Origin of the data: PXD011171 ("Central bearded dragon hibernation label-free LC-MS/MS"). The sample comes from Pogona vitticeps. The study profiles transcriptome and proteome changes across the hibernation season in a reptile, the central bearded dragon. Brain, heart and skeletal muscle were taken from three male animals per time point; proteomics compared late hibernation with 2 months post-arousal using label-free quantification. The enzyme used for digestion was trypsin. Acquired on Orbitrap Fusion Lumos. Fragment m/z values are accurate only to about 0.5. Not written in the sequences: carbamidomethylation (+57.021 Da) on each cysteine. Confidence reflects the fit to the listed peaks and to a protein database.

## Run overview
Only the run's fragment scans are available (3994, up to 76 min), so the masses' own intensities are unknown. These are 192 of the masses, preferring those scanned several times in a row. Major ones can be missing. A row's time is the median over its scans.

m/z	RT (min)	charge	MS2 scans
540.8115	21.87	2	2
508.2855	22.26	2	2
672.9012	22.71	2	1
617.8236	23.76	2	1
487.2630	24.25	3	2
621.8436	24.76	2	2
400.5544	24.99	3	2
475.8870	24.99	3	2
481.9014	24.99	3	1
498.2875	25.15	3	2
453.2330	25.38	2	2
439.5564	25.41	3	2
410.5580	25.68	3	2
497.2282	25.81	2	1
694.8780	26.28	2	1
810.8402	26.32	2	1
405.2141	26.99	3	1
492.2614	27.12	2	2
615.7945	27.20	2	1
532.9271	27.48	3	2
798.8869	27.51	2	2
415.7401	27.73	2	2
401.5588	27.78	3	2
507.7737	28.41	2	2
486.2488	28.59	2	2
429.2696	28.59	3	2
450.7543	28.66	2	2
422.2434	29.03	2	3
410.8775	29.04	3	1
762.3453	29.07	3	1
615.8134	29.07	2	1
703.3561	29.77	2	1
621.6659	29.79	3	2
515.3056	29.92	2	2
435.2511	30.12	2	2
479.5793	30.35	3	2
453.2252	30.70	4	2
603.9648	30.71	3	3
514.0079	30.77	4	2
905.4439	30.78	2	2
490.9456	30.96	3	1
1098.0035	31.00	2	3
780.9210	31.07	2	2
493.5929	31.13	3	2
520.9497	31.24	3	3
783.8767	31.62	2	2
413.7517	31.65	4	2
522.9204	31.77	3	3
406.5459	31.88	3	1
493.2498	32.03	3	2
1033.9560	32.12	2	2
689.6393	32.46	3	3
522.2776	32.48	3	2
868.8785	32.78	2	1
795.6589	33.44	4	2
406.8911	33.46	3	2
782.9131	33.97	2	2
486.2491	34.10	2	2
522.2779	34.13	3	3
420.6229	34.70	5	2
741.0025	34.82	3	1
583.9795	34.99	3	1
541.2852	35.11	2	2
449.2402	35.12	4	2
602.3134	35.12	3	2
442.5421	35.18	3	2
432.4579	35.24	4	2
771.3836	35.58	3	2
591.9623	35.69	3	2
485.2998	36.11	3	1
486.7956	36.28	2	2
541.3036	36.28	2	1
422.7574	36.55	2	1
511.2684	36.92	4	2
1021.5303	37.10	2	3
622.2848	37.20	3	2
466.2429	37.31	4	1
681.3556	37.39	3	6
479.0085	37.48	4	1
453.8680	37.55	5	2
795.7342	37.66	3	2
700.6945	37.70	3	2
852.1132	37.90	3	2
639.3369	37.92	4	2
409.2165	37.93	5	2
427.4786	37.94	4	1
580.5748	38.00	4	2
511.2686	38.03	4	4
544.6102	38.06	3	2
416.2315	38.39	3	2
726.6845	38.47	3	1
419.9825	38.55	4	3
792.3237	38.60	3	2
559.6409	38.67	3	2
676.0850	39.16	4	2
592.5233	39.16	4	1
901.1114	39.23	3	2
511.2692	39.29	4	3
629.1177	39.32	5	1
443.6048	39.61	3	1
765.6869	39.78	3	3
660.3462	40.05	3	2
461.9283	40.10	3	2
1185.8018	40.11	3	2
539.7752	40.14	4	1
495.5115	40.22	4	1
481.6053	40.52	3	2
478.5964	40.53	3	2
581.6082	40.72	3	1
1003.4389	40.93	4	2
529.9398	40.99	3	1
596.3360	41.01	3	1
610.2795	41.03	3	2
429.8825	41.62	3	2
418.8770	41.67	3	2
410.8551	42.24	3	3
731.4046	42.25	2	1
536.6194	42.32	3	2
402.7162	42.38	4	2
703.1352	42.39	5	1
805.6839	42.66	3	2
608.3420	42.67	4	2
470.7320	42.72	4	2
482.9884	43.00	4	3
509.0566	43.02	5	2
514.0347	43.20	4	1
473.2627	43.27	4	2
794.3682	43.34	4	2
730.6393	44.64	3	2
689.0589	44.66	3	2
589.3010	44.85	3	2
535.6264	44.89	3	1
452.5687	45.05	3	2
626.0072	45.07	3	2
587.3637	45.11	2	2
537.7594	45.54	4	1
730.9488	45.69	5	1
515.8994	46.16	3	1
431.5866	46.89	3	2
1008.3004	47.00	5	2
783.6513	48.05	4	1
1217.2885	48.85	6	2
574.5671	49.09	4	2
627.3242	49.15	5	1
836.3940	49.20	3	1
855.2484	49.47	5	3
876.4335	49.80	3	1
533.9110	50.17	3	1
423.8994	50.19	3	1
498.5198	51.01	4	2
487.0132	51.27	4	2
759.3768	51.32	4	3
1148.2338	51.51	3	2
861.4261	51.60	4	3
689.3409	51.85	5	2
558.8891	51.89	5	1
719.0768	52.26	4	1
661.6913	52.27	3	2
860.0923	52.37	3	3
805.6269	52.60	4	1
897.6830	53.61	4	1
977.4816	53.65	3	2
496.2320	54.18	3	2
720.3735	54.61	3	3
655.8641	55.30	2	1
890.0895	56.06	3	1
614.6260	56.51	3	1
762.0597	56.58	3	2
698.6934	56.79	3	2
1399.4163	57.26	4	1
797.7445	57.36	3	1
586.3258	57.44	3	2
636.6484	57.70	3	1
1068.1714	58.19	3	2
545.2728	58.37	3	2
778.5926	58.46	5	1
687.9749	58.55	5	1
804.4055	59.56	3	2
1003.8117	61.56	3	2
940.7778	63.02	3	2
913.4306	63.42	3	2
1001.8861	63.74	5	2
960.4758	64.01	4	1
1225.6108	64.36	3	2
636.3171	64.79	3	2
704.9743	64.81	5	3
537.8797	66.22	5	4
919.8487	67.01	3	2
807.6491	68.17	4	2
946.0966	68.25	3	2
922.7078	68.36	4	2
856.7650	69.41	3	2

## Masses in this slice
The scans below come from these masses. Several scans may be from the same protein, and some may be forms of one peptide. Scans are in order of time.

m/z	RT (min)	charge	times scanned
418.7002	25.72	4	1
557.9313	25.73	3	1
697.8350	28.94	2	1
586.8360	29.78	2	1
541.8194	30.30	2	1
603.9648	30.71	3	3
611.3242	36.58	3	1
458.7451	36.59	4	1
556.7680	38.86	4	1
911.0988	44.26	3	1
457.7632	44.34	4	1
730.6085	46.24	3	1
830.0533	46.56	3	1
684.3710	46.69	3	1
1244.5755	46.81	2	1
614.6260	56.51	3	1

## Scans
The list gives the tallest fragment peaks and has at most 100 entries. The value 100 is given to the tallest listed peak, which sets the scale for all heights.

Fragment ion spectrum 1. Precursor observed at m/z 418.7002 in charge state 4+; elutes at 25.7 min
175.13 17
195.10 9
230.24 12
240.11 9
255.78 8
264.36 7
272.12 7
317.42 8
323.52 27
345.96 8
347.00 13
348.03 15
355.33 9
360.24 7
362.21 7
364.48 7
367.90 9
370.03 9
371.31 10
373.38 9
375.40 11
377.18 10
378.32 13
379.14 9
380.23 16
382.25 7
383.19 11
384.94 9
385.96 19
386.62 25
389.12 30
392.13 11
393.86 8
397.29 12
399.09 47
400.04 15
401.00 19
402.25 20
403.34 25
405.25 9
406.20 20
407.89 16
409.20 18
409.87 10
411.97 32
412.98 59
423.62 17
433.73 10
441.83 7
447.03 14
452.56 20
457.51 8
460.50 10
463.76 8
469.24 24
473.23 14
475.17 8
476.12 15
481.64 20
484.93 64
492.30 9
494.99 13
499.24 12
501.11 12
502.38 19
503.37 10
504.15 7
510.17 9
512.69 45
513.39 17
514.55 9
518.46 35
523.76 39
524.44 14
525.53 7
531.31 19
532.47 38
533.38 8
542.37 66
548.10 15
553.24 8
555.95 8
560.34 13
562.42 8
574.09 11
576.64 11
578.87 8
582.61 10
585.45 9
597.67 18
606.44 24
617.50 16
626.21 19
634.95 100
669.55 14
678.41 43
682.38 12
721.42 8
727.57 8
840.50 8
Putative peptide: TQSSGQDGRSHEQVR
P(correct): 99%
Annotated peaks:
  634.95 y11²⁺
  542.37 y9²⁺
  484.93 y8²⁺
  678.41 y12²⁺
  606.44 y10²⁺
  402.25 y3
  531.31 y4
  175.13 y1
  230.24 b2
  562.42 b11-H2O²⁺

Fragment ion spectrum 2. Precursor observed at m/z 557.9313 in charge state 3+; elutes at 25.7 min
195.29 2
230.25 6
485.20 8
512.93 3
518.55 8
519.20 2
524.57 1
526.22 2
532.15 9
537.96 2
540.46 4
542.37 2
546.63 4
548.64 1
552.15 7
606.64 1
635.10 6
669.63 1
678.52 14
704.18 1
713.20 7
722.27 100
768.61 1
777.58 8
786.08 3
Same neutral mass as scan 1, in a different charge state and at about the same time. Recurring here: scan 1's b2, y8²⁺, y11²⁺ and y12²⁺.
Putative peptide: TQSSGQDGRSHEQVR
P(correct): 99%
Annotated peaks:
  722.27 y13²⁺
  678.52 y12²⁺
  485.20 y8²⁺
  552.15 parent-H2O³⁺
  230.25 b2
  635.10 y11²⁺
  786.08 y14²⁺

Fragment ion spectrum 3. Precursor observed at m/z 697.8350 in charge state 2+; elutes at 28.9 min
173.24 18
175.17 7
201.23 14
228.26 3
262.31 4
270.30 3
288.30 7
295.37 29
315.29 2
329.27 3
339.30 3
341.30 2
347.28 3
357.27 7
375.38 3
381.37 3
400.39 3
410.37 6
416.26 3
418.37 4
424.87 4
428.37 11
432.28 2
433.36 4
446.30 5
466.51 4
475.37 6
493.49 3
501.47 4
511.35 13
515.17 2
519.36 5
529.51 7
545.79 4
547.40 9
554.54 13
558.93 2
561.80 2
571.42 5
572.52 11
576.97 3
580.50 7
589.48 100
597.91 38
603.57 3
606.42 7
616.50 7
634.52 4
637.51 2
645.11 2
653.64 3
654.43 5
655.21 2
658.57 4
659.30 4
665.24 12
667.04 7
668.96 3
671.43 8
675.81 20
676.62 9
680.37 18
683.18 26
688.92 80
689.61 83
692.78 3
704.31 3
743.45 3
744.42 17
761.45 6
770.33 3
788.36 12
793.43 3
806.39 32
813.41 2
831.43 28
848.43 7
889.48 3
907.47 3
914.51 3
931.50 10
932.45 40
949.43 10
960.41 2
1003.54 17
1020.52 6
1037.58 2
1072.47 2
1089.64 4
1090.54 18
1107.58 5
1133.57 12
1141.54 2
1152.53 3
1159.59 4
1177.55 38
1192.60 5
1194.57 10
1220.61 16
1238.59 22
Putative peptide: SLSSATSGDGNRSR
P(correct): 99%
Annotated peaks:
  589.48 y5
  688.92 parent-H2O²⁺
  932.45 y9-NH3
  597.91 y12²⁺
  1177.55 y12-NH3
  806.39 b9
  831.43 y8-NH3
  173.24 a2
  1090.54 y11-NH3
  1003.54 y10-NH3
  744.42 y7-NH3
  1220.61 b13
  201.23 b2
  554.54 y11²⁺
  1133.57 b12
  788.36 b9-H2O
  428.37 b5-H2O
  949.43 y9
  1194.57 y12
  931.50 y9-H2O
  547.40 b6
  288.30 b3
  848.43 y8
  357.27 b4-H2O
  175.17 y1
  1020.52 y10
  761.45 y7
  571.42 y5-H2O
  1107.58 y11
  1192.60 a13
  446.30 b5
  519.36 a6
  262.31 y2
  1089.64 y11-H2O
  704.31 y6
  400.39 y3-H2O
  347.28 a4
  270.30 b3-H2O
  743.45 y7-H2O
  375.38 b4
  960.41 b11-NH3

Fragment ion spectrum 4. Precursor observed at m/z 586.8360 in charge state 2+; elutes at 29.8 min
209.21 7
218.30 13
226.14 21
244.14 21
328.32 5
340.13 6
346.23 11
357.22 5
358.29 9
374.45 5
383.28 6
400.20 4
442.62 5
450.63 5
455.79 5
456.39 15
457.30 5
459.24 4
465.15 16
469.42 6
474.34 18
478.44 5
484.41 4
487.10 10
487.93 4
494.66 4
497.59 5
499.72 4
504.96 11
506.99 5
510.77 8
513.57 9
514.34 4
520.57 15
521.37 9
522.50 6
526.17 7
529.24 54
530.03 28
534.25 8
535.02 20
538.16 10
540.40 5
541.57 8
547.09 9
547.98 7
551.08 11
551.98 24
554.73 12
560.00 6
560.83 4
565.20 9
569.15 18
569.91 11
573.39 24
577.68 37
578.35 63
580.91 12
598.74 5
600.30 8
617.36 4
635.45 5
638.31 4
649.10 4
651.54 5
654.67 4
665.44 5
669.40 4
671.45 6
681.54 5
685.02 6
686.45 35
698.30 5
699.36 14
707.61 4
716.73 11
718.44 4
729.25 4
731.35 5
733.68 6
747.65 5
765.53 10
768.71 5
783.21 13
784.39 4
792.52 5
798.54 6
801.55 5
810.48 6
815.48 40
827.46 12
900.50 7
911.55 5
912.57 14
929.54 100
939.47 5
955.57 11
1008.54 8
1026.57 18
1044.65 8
Putative peptide: DKNELVQKAK
P(correct): 99%
Annotated peaks:
  929.54 y8
  529.24 y9²⁺
  815.48 y7
  577.68 parent-H2O²⁺
  686.45 y6
  573.39 y5
  244.14 b2
  226.14 b2-H2O
  1026.57 b9
  474.34 y4
  456.39 y4-H2O or y8-H2O²⁺
  699.36 b6
  912.57 y8-NH3
  218.30 y2
  827.46 b7
  346.23 y3
  955.57 b8
  487.10 b4
  358.29 b3
  600.30 b5
  1008.54 b9-H2O
  340.13 b3-H2O
  810.48 b7-NH3
  328.32 y3-H2O
  911.55 y8-H2O
  669.40 y6-NH3
  487.93 b4+i
  459.24 a4

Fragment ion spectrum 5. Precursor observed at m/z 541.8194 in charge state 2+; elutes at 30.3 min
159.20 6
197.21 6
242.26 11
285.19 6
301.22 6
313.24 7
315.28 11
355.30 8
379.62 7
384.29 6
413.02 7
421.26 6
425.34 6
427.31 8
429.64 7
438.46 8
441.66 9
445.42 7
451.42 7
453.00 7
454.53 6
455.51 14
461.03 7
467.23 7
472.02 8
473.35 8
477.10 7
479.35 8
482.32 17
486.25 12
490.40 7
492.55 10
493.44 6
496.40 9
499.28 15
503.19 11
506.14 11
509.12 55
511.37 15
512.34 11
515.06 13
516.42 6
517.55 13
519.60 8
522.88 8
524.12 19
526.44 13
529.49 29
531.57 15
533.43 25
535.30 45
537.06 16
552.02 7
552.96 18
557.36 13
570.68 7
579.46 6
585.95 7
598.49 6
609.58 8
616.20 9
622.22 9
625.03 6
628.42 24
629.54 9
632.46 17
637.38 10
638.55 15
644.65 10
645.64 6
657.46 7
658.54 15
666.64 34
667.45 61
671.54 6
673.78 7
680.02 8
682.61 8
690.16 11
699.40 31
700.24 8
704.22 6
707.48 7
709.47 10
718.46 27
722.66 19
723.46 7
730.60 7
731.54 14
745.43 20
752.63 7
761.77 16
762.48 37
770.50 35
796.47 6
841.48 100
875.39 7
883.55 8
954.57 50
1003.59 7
Putative peptide: KLAAAAAGQGPK
P(correct): 99%
Annotated peaks:
  841.48 y10
  954.57 y11
  770.50 y9
  699.40 y8
  628.42 y7
  557.36 y6
  526.44 b6
  486.25 y5
  242.26 b2
  637.38 b8-NH3
  629.54 y7+i
  427.31 a5
  700.24 y8+i
  313.24 b3
  421.26 y10²⁺
  384.29 b4
  579.46 b7-H2O
  301.22 y3
  285.19 a3

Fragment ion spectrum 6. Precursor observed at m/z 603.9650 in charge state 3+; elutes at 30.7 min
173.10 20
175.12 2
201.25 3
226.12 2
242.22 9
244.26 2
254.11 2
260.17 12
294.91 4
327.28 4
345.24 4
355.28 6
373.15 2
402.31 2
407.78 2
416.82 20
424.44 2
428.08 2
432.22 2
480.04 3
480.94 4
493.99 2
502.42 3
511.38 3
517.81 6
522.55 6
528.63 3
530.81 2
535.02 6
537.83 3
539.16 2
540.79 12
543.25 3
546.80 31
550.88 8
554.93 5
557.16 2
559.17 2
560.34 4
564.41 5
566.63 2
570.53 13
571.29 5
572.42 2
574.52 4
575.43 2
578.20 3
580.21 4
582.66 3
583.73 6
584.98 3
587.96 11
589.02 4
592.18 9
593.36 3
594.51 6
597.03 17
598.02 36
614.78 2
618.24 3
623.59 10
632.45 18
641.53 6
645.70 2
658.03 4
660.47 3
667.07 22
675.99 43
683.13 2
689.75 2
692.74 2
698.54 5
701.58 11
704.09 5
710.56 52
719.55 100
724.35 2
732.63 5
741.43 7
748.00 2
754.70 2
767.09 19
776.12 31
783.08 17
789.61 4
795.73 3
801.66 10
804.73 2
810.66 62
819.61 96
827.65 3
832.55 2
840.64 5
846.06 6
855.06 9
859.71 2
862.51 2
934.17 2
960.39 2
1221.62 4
Putative peptide: TASLSSATSGDGNRSRSR
P(correct): 99%
Annotated peaks:
  719.55 y14²⁺
  819.61 y16²⁺
  810.66 y16-H2O²⁺
  710.56 y14-H2O²⁺
  675.99 y13²⁺
  598.02 parent-H2O³⁺
  776.12 y15²⁺
  667.07 y13-H2O²⁺
  416.82 y7²⁺
  173.10 b2
  767.09 y15-H2O²⁺
  632.45 y12²⁺
  597.03 y11²⁺
  570.53 y17³⁺
  260.17 b3
  587.96 y11-H2O²⁺
  623.59 y12-H2O²⁺
  855.06 y17²⁺
  242.22 b3-H2O
  355.28 b4-H2O
  618.24 b7
  832.55 y7

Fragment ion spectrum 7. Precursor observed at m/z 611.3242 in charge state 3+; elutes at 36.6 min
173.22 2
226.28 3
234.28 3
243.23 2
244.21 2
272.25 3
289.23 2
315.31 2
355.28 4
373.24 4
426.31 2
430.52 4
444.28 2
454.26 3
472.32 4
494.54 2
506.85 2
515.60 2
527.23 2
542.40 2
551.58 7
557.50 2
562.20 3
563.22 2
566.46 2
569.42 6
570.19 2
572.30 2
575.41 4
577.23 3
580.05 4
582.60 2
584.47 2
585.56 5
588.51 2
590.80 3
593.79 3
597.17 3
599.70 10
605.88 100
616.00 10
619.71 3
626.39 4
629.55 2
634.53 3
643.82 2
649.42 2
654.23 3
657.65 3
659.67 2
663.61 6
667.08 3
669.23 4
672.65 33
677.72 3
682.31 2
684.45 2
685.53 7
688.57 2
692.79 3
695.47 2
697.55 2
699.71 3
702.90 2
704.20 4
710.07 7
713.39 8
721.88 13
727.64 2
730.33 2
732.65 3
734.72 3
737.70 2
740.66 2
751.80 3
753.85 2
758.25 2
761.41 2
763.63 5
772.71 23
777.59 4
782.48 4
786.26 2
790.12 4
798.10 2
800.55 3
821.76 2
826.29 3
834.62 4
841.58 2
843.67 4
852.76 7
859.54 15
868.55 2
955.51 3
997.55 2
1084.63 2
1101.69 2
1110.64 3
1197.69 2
Putative peptide: QCTVLENKPKESALSK
P(correct): 99%
Annotated peaks:
  672.65 y12²⁺
  772.71 y14²⁺
  859.54 y8
  721.88 y13²⁺
  599.70 b10²⁺
  616.00 y11²⁺
  234.28 y2
  1101.69 y10

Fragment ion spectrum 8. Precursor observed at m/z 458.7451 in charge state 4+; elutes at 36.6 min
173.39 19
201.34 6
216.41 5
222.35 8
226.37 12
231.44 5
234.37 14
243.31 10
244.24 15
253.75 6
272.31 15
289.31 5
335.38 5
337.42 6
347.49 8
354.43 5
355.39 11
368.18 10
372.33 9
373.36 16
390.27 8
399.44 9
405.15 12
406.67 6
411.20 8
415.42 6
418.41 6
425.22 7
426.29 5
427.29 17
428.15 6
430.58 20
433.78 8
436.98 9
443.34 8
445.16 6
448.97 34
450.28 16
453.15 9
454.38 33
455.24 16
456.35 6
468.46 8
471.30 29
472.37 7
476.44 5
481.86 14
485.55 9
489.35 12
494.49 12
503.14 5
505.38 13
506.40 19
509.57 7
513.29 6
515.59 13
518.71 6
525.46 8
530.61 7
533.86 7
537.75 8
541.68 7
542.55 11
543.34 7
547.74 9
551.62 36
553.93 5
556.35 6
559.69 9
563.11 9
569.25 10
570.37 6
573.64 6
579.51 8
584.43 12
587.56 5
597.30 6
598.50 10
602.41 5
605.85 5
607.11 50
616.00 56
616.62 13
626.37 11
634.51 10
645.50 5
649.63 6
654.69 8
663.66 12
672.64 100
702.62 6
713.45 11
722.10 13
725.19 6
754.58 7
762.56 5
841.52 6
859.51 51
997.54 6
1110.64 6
Same neutral mass as scan 7, in a different charge state and at about the same time. Shared peaks include scan 7's y2, y8, y11²⁺, y12²⁺ and y13²⁺.
Putative peptide: QCTVLENKPKESALSK
P(correct): 99%
Annotated peaks:
  672.64 y12²⁺
  616.00 y11²⁺
  859.51 y8
  607.11 y11-H2O²⁺
  551.62 y10²⁺
  448.97 y12³⁺
  454.38 parent-H2O⁴⁺
  471.30 b4-H2O
  430.58 y8²⁺
  234.37 y2
  481.86 y13³⁺
  722.10 y13²⁺
  515.59 y14³⁺
  505.38 y5
  584.43 b5-H2O
  494.49 y9²⁺
  489.35 b4
  634.51 y6
  368.18 y10³⁺
  347.49 y3
  390.27 b3
  472.37 b4-H2O+i
  418.41 y4
  762.56 y7
  289.31 b2
  602.41 b5

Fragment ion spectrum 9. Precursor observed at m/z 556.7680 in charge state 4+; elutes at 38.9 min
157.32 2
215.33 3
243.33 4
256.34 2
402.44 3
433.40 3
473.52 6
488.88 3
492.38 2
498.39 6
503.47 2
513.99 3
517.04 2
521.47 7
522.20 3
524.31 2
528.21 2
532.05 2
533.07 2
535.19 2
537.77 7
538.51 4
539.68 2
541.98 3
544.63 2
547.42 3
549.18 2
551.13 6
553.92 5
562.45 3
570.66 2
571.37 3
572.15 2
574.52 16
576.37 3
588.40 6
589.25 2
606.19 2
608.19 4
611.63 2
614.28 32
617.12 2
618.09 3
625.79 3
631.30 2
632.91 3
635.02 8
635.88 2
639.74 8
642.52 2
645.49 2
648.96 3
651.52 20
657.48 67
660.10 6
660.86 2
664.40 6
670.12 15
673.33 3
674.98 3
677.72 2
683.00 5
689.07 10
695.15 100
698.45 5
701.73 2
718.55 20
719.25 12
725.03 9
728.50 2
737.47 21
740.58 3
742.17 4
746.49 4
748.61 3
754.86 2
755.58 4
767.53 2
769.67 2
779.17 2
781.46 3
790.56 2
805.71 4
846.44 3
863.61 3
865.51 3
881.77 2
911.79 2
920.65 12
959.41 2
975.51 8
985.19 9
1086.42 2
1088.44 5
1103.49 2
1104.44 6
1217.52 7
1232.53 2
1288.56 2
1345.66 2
Putative peptide: AALENDDRSEEEKYTAVQR
P(correct): 99%
Annotated peaks:
  695.15 y17³⁺
  614.28 b6 or y15³⁺
  737.47 y6
  718.55 y18³⁺
  574.52 y5
  670.12 y11²⁺
  920.65 y15²⁺
  985.19 y16²⁺
  473.52 y4
  863.61 y14²⁺
  562.45 y9²⁺
  748.61 y12²⁺
  865.51 y7
  402.44 y3

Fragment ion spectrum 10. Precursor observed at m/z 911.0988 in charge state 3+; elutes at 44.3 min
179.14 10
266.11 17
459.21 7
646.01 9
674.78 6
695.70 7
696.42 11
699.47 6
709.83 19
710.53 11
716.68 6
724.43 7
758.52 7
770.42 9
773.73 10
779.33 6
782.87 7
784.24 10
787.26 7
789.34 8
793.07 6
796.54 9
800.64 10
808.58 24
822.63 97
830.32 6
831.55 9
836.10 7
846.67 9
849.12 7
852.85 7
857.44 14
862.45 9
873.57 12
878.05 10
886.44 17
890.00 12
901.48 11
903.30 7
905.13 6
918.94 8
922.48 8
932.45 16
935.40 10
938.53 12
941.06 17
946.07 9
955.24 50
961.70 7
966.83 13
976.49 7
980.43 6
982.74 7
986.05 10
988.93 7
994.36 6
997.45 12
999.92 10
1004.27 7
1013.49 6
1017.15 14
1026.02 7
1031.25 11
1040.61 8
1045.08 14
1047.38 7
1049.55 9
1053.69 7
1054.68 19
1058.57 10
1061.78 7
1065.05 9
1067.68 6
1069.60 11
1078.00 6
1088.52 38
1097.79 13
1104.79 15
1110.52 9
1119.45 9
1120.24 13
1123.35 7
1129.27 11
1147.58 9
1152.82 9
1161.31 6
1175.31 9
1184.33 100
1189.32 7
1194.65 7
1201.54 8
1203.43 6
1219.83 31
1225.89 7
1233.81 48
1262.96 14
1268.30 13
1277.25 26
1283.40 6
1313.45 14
Putative peptide: SRSRTLSQSSEAGAPQPPAPTMEVSC
P(correct): 99%
Annotated peaks:
  1184.33 b23²⁺
  822.63 b16²⁺
  955.24 b19²⁺
  1233.81 b24²⁺
  1088.52 y10
  1219.83 b11
  1277.25 b25²⁺
  709.83 b14²⁺
  266.11 y2
  1045.08 b21-H2O²⁺
  1313.45 y12
  1268.30 b25-H2O²⁺
  179.14 y1
  1175.31 b23-H2O²⁺
  646.01 b12²⁺
  770.42 b7-H2O
  1110.52 b22-H2O²⁺
  946.07 b19-H2O²⁺
  1119.45 b22²⁺
  1201.54 b11-H2O or y23²⁺
  758.52 b15²⁺

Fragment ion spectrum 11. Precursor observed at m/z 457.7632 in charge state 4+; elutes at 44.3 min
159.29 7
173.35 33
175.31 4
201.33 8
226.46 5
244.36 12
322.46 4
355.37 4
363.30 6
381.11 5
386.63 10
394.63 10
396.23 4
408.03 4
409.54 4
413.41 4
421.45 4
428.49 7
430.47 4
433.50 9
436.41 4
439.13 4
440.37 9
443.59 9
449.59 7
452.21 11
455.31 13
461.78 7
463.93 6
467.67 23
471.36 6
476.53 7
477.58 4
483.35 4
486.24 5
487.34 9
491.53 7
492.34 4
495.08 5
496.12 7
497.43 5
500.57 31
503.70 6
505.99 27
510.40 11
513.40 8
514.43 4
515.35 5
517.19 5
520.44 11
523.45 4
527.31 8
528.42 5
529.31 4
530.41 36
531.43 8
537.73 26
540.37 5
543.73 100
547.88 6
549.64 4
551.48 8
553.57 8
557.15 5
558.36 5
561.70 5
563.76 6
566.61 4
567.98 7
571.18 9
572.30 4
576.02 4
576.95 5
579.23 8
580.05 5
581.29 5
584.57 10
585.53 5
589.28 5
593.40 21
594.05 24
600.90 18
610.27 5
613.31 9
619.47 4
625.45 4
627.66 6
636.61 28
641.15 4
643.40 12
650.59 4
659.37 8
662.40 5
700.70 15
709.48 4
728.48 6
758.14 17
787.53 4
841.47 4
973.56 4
Putative peptide: unassigned

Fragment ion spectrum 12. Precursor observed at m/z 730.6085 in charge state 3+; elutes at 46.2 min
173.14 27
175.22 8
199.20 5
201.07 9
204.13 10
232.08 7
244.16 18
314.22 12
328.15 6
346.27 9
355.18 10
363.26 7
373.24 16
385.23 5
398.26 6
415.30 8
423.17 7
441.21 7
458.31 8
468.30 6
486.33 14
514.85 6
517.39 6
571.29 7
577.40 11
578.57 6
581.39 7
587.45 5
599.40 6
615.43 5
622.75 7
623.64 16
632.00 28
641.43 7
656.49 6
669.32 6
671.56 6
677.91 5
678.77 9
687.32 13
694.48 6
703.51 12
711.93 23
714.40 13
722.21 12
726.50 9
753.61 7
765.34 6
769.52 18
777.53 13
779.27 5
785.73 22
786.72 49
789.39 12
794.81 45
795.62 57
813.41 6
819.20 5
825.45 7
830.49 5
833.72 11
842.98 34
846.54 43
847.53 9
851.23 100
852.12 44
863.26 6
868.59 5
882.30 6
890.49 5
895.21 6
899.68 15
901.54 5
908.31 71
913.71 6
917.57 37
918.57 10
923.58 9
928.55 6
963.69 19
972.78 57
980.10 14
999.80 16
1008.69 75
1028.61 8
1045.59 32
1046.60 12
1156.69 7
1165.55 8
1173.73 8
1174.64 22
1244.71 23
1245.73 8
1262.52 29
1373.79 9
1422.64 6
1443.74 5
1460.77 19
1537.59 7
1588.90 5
Putative peptide: CANCFDCPCCMHTLSTR
P(correct): 99%
Annotated peaks:
  1008.69 b16²⁺
  842.98 y13²⁺
  1262.52 y10
  632.00 y10²⁺
  711.93 y11²⁺
  769.52 y12²⁺
  999.80 b16-NH3²⁺ or b16-H2O²⁺
  980.10 y15²⁺
  714.40 y6
  577.40 y5
  204.13 a2
  346.27 b3 or y3-NH3
  175.22 y1
  1165.55 y9
  458.31 y4-H2O
  232.08 b2
  363.26 y3
  1537.59 y12
  1422.64 y11
  328.15 b3-H2O

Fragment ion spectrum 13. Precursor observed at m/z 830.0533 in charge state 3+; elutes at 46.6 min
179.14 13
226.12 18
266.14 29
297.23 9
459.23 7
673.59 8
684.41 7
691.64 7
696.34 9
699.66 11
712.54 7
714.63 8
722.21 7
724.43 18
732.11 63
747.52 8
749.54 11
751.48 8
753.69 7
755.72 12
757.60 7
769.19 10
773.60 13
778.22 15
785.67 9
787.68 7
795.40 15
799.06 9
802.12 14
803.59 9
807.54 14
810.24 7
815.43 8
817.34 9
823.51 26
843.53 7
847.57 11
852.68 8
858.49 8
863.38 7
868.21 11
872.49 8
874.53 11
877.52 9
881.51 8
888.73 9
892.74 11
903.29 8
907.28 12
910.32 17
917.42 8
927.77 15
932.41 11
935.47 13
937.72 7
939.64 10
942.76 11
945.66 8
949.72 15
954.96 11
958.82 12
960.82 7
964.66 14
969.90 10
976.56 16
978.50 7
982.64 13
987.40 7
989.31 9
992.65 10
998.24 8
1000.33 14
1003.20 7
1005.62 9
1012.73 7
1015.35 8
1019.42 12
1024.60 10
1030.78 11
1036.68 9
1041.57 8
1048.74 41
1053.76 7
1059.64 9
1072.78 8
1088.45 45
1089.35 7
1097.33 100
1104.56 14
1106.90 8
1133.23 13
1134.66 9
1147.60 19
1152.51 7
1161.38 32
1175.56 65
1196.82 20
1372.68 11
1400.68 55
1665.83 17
Relative to scan 10, this peptide measures about 243.14 Da lighter. The peaks in common include scan 10's y1, y2 and y10. Moved by the same mass, divided by the ion's charge: that scan's b11 to 976.56 (b9 here), b22²⁺ to 998.24 (b20²⁺ here).
Putative peptide: SRTLSQSSEAGAPQPPAPTMEVSC
P(correct): 99%
Annotated peaks:
  1175.56 b12
  1400.68 b14
  1088.45 y10
  266.14 y2
  226.12 b2-H2O
  1665.83 b17
  976.56 b9
  1104.56 b11
  179.14 y1
  749.54 b15²⁺
  932.41 b19²⁺
  847.57 b8
  998.24 b20²⁺
  1089.35 y10+i
  712.54 y14-H2O²⁺
  1053.76 b21-H2O²⁺

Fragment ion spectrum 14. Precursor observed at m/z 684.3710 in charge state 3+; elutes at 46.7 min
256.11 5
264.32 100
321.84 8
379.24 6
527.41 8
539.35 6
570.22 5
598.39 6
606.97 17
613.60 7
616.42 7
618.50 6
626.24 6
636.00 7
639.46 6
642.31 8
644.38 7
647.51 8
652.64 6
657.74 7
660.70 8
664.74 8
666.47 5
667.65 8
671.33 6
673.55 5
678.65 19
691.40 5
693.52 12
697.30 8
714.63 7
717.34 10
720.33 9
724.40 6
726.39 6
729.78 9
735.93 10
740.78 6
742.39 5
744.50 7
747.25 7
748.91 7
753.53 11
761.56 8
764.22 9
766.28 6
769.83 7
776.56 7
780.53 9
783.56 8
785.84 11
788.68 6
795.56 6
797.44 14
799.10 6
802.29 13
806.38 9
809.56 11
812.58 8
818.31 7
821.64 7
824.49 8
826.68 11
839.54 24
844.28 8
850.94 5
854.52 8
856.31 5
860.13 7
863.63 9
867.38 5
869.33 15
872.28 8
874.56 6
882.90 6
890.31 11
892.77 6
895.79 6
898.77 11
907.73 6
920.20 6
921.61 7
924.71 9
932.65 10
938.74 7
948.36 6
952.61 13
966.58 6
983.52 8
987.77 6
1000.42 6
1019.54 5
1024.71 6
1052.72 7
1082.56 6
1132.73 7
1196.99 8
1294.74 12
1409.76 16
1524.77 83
Putative peptide: VRILANGDIVQDDDPRVR
P(correct): 99%
Annotated peaks:
  264.32 y4²⁺
  1524.77 b14
  839.54 b8
  678.65 parent-H2O³⁺
  606.97 y10²⁺
  1409.76 b13
  952.61 b9
  1294.74 b12
  898.77 y16²⁺
  785.84 y14²⁺
  527.41 y4
  664.74 y11²⁺
  642.31 y5
  983.52 y8-NH3
  854.52 y7-H2O
  379.24 y6²⁺
  724.40 b7
  1082.56 y9-NH3
  1000.42 y8

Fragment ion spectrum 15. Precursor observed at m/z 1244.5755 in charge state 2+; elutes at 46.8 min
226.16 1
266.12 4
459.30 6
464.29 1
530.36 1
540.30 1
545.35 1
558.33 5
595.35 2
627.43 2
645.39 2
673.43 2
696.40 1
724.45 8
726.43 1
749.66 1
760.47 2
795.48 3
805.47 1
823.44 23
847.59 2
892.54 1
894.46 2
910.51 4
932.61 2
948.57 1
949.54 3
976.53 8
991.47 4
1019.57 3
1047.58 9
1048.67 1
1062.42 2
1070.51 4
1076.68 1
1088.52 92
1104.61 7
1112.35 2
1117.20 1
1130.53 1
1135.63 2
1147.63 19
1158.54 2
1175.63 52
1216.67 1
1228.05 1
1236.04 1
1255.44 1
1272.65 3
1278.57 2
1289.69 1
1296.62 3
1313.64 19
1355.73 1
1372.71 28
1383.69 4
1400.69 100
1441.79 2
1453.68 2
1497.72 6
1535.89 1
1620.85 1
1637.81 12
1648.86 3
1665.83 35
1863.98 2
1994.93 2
Same neutral mass as scan 13, at another charge and at about the same time. Shared peaks include that scan's b9, b11, b12, b14, b17, y2 and y10.
Putative peptide: SRTLSQSSEAGAPQPPAPTMEVSC
P(correct): 99%
Annotated peaks:
  1400.69 b14
  1088.52 y10
  1175.63 b12
  1665.83 b17
  1372.71 a14
  823.44 y7
  1147.63 a12
  1313.64 y12
  1637.81 a17
  1047.58 b10
  976.53 b9
  1104.61 b11
  1497.72 b15
  991.47 y9
  266.12 y2
  1383.69 b14-NH3
  1070.51 y10-H2O
  1272.65 b13
  1648.86 b17-NH3
  1296.62 y12-NH3
  1019.57 a10
  645.39 a6
  1994.93 b20
  760.47 b7
  1863.98 b19
  894.46 y8
  673.43 b6
  1048.67 b10+i

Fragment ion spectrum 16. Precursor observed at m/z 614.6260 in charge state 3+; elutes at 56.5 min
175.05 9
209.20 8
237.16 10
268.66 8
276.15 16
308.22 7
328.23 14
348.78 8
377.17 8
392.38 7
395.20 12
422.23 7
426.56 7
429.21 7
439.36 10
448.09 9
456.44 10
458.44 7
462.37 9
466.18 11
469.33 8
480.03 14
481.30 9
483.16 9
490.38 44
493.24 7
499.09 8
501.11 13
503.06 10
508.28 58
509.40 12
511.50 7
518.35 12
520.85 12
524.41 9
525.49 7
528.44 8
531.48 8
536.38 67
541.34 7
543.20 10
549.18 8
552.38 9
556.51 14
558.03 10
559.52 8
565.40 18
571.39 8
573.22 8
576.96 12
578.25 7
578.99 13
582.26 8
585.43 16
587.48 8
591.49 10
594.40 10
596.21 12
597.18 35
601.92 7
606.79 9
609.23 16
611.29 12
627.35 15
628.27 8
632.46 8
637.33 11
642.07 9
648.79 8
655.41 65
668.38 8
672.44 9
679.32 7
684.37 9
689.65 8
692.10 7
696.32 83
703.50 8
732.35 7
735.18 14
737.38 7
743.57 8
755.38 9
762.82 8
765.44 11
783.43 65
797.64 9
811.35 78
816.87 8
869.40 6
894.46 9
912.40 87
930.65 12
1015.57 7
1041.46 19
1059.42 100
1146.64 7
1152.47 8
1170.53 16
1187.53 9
Putative peptide: HVASLFQFTDCPYTR
P(correct): 99%
Annotated peaks:
  1059.42 y8
  912.40 y7
  696.32 y5
  811.35 y6
  536.38 y4
  655.41 b6
  783.43 b7
  508.28 b5
  490.38 b5-H2O
  276.15 y2
  1170.53 y9-NH3
  627.35 a6
  328.23 b6²⁺
  509.40 b5+i
  395.20 b4
  637.33 b6-H2O
  765.44 b7-H2O
  237.16 b2
  594.40 y9²⁺
  439.36 y3
  1187.53 y9
  175.05 y1
  348.78 y5²⁺
  268.66 y4²⁺
  377.17 b4-H2O
  209.20 a2
  308.22 b3
  392.38 b7²⁺
  679.32 y5-NH3
  422.23 y3-NH3
  1146.64 b10

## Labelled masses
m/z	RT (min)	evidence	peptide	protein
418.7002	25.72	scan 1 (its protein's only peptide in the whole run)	TQSSGQDGRSHEQVR	PIP5K1C (rests on one peptide)
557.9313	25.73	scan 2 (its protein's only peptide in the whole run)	TQSSGQDGRSHEQVR	PIP5K1C (rests on one peptide)
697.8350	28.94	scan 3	SLSSATSGDGNRSR	NDRG2
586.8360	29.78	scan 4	DKNELVQKAK	YWHAZ
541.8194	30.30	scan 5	KLAAAAAGQGPK	PPP1R2
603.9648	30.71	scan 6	TASLSSATSGDGNRSRSR	NDRG2
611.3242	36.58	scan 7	QCTVLENKPKESALSK	PPP1R1B
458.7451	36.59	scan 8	QCTVLENKPKESALSK	PPP1R1B
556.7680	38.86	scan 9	AALENDDRSEEEKYTAVQR	ATXN2
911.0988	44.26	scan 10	SRSRTLSQSSEAGAPQPPAPTMEVSC	NDRG2
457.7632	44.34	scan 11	no label	-
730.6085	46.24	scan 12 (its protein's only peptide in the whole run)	CANCFDCPCCMHTLSTR	DCTN4 (rests on one peptide)
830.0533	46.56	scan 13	SRTLSQSSEAGAPQPPAPTMEVSC	NDRG2
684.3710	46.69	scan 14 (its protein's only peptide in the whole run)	VRILANGDIVQDDDPRVR	FAM241B (rests on one peptide)
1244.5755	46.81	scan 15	SRTLSQSSEAGAPQPPAPTMEVSC	NDRG2
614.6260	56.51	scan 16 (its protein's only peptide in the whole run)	HVASLFQFTDCPYTR	ENTPD2 (rests on one peptide)

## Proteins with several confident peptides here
- Scans 3, 6, 10, 13 and 15: 4 peptides of Protein NDRG2 (NDRG2, A0A6J0UQN3). These scans cover residues 345-384 of its 384 residues.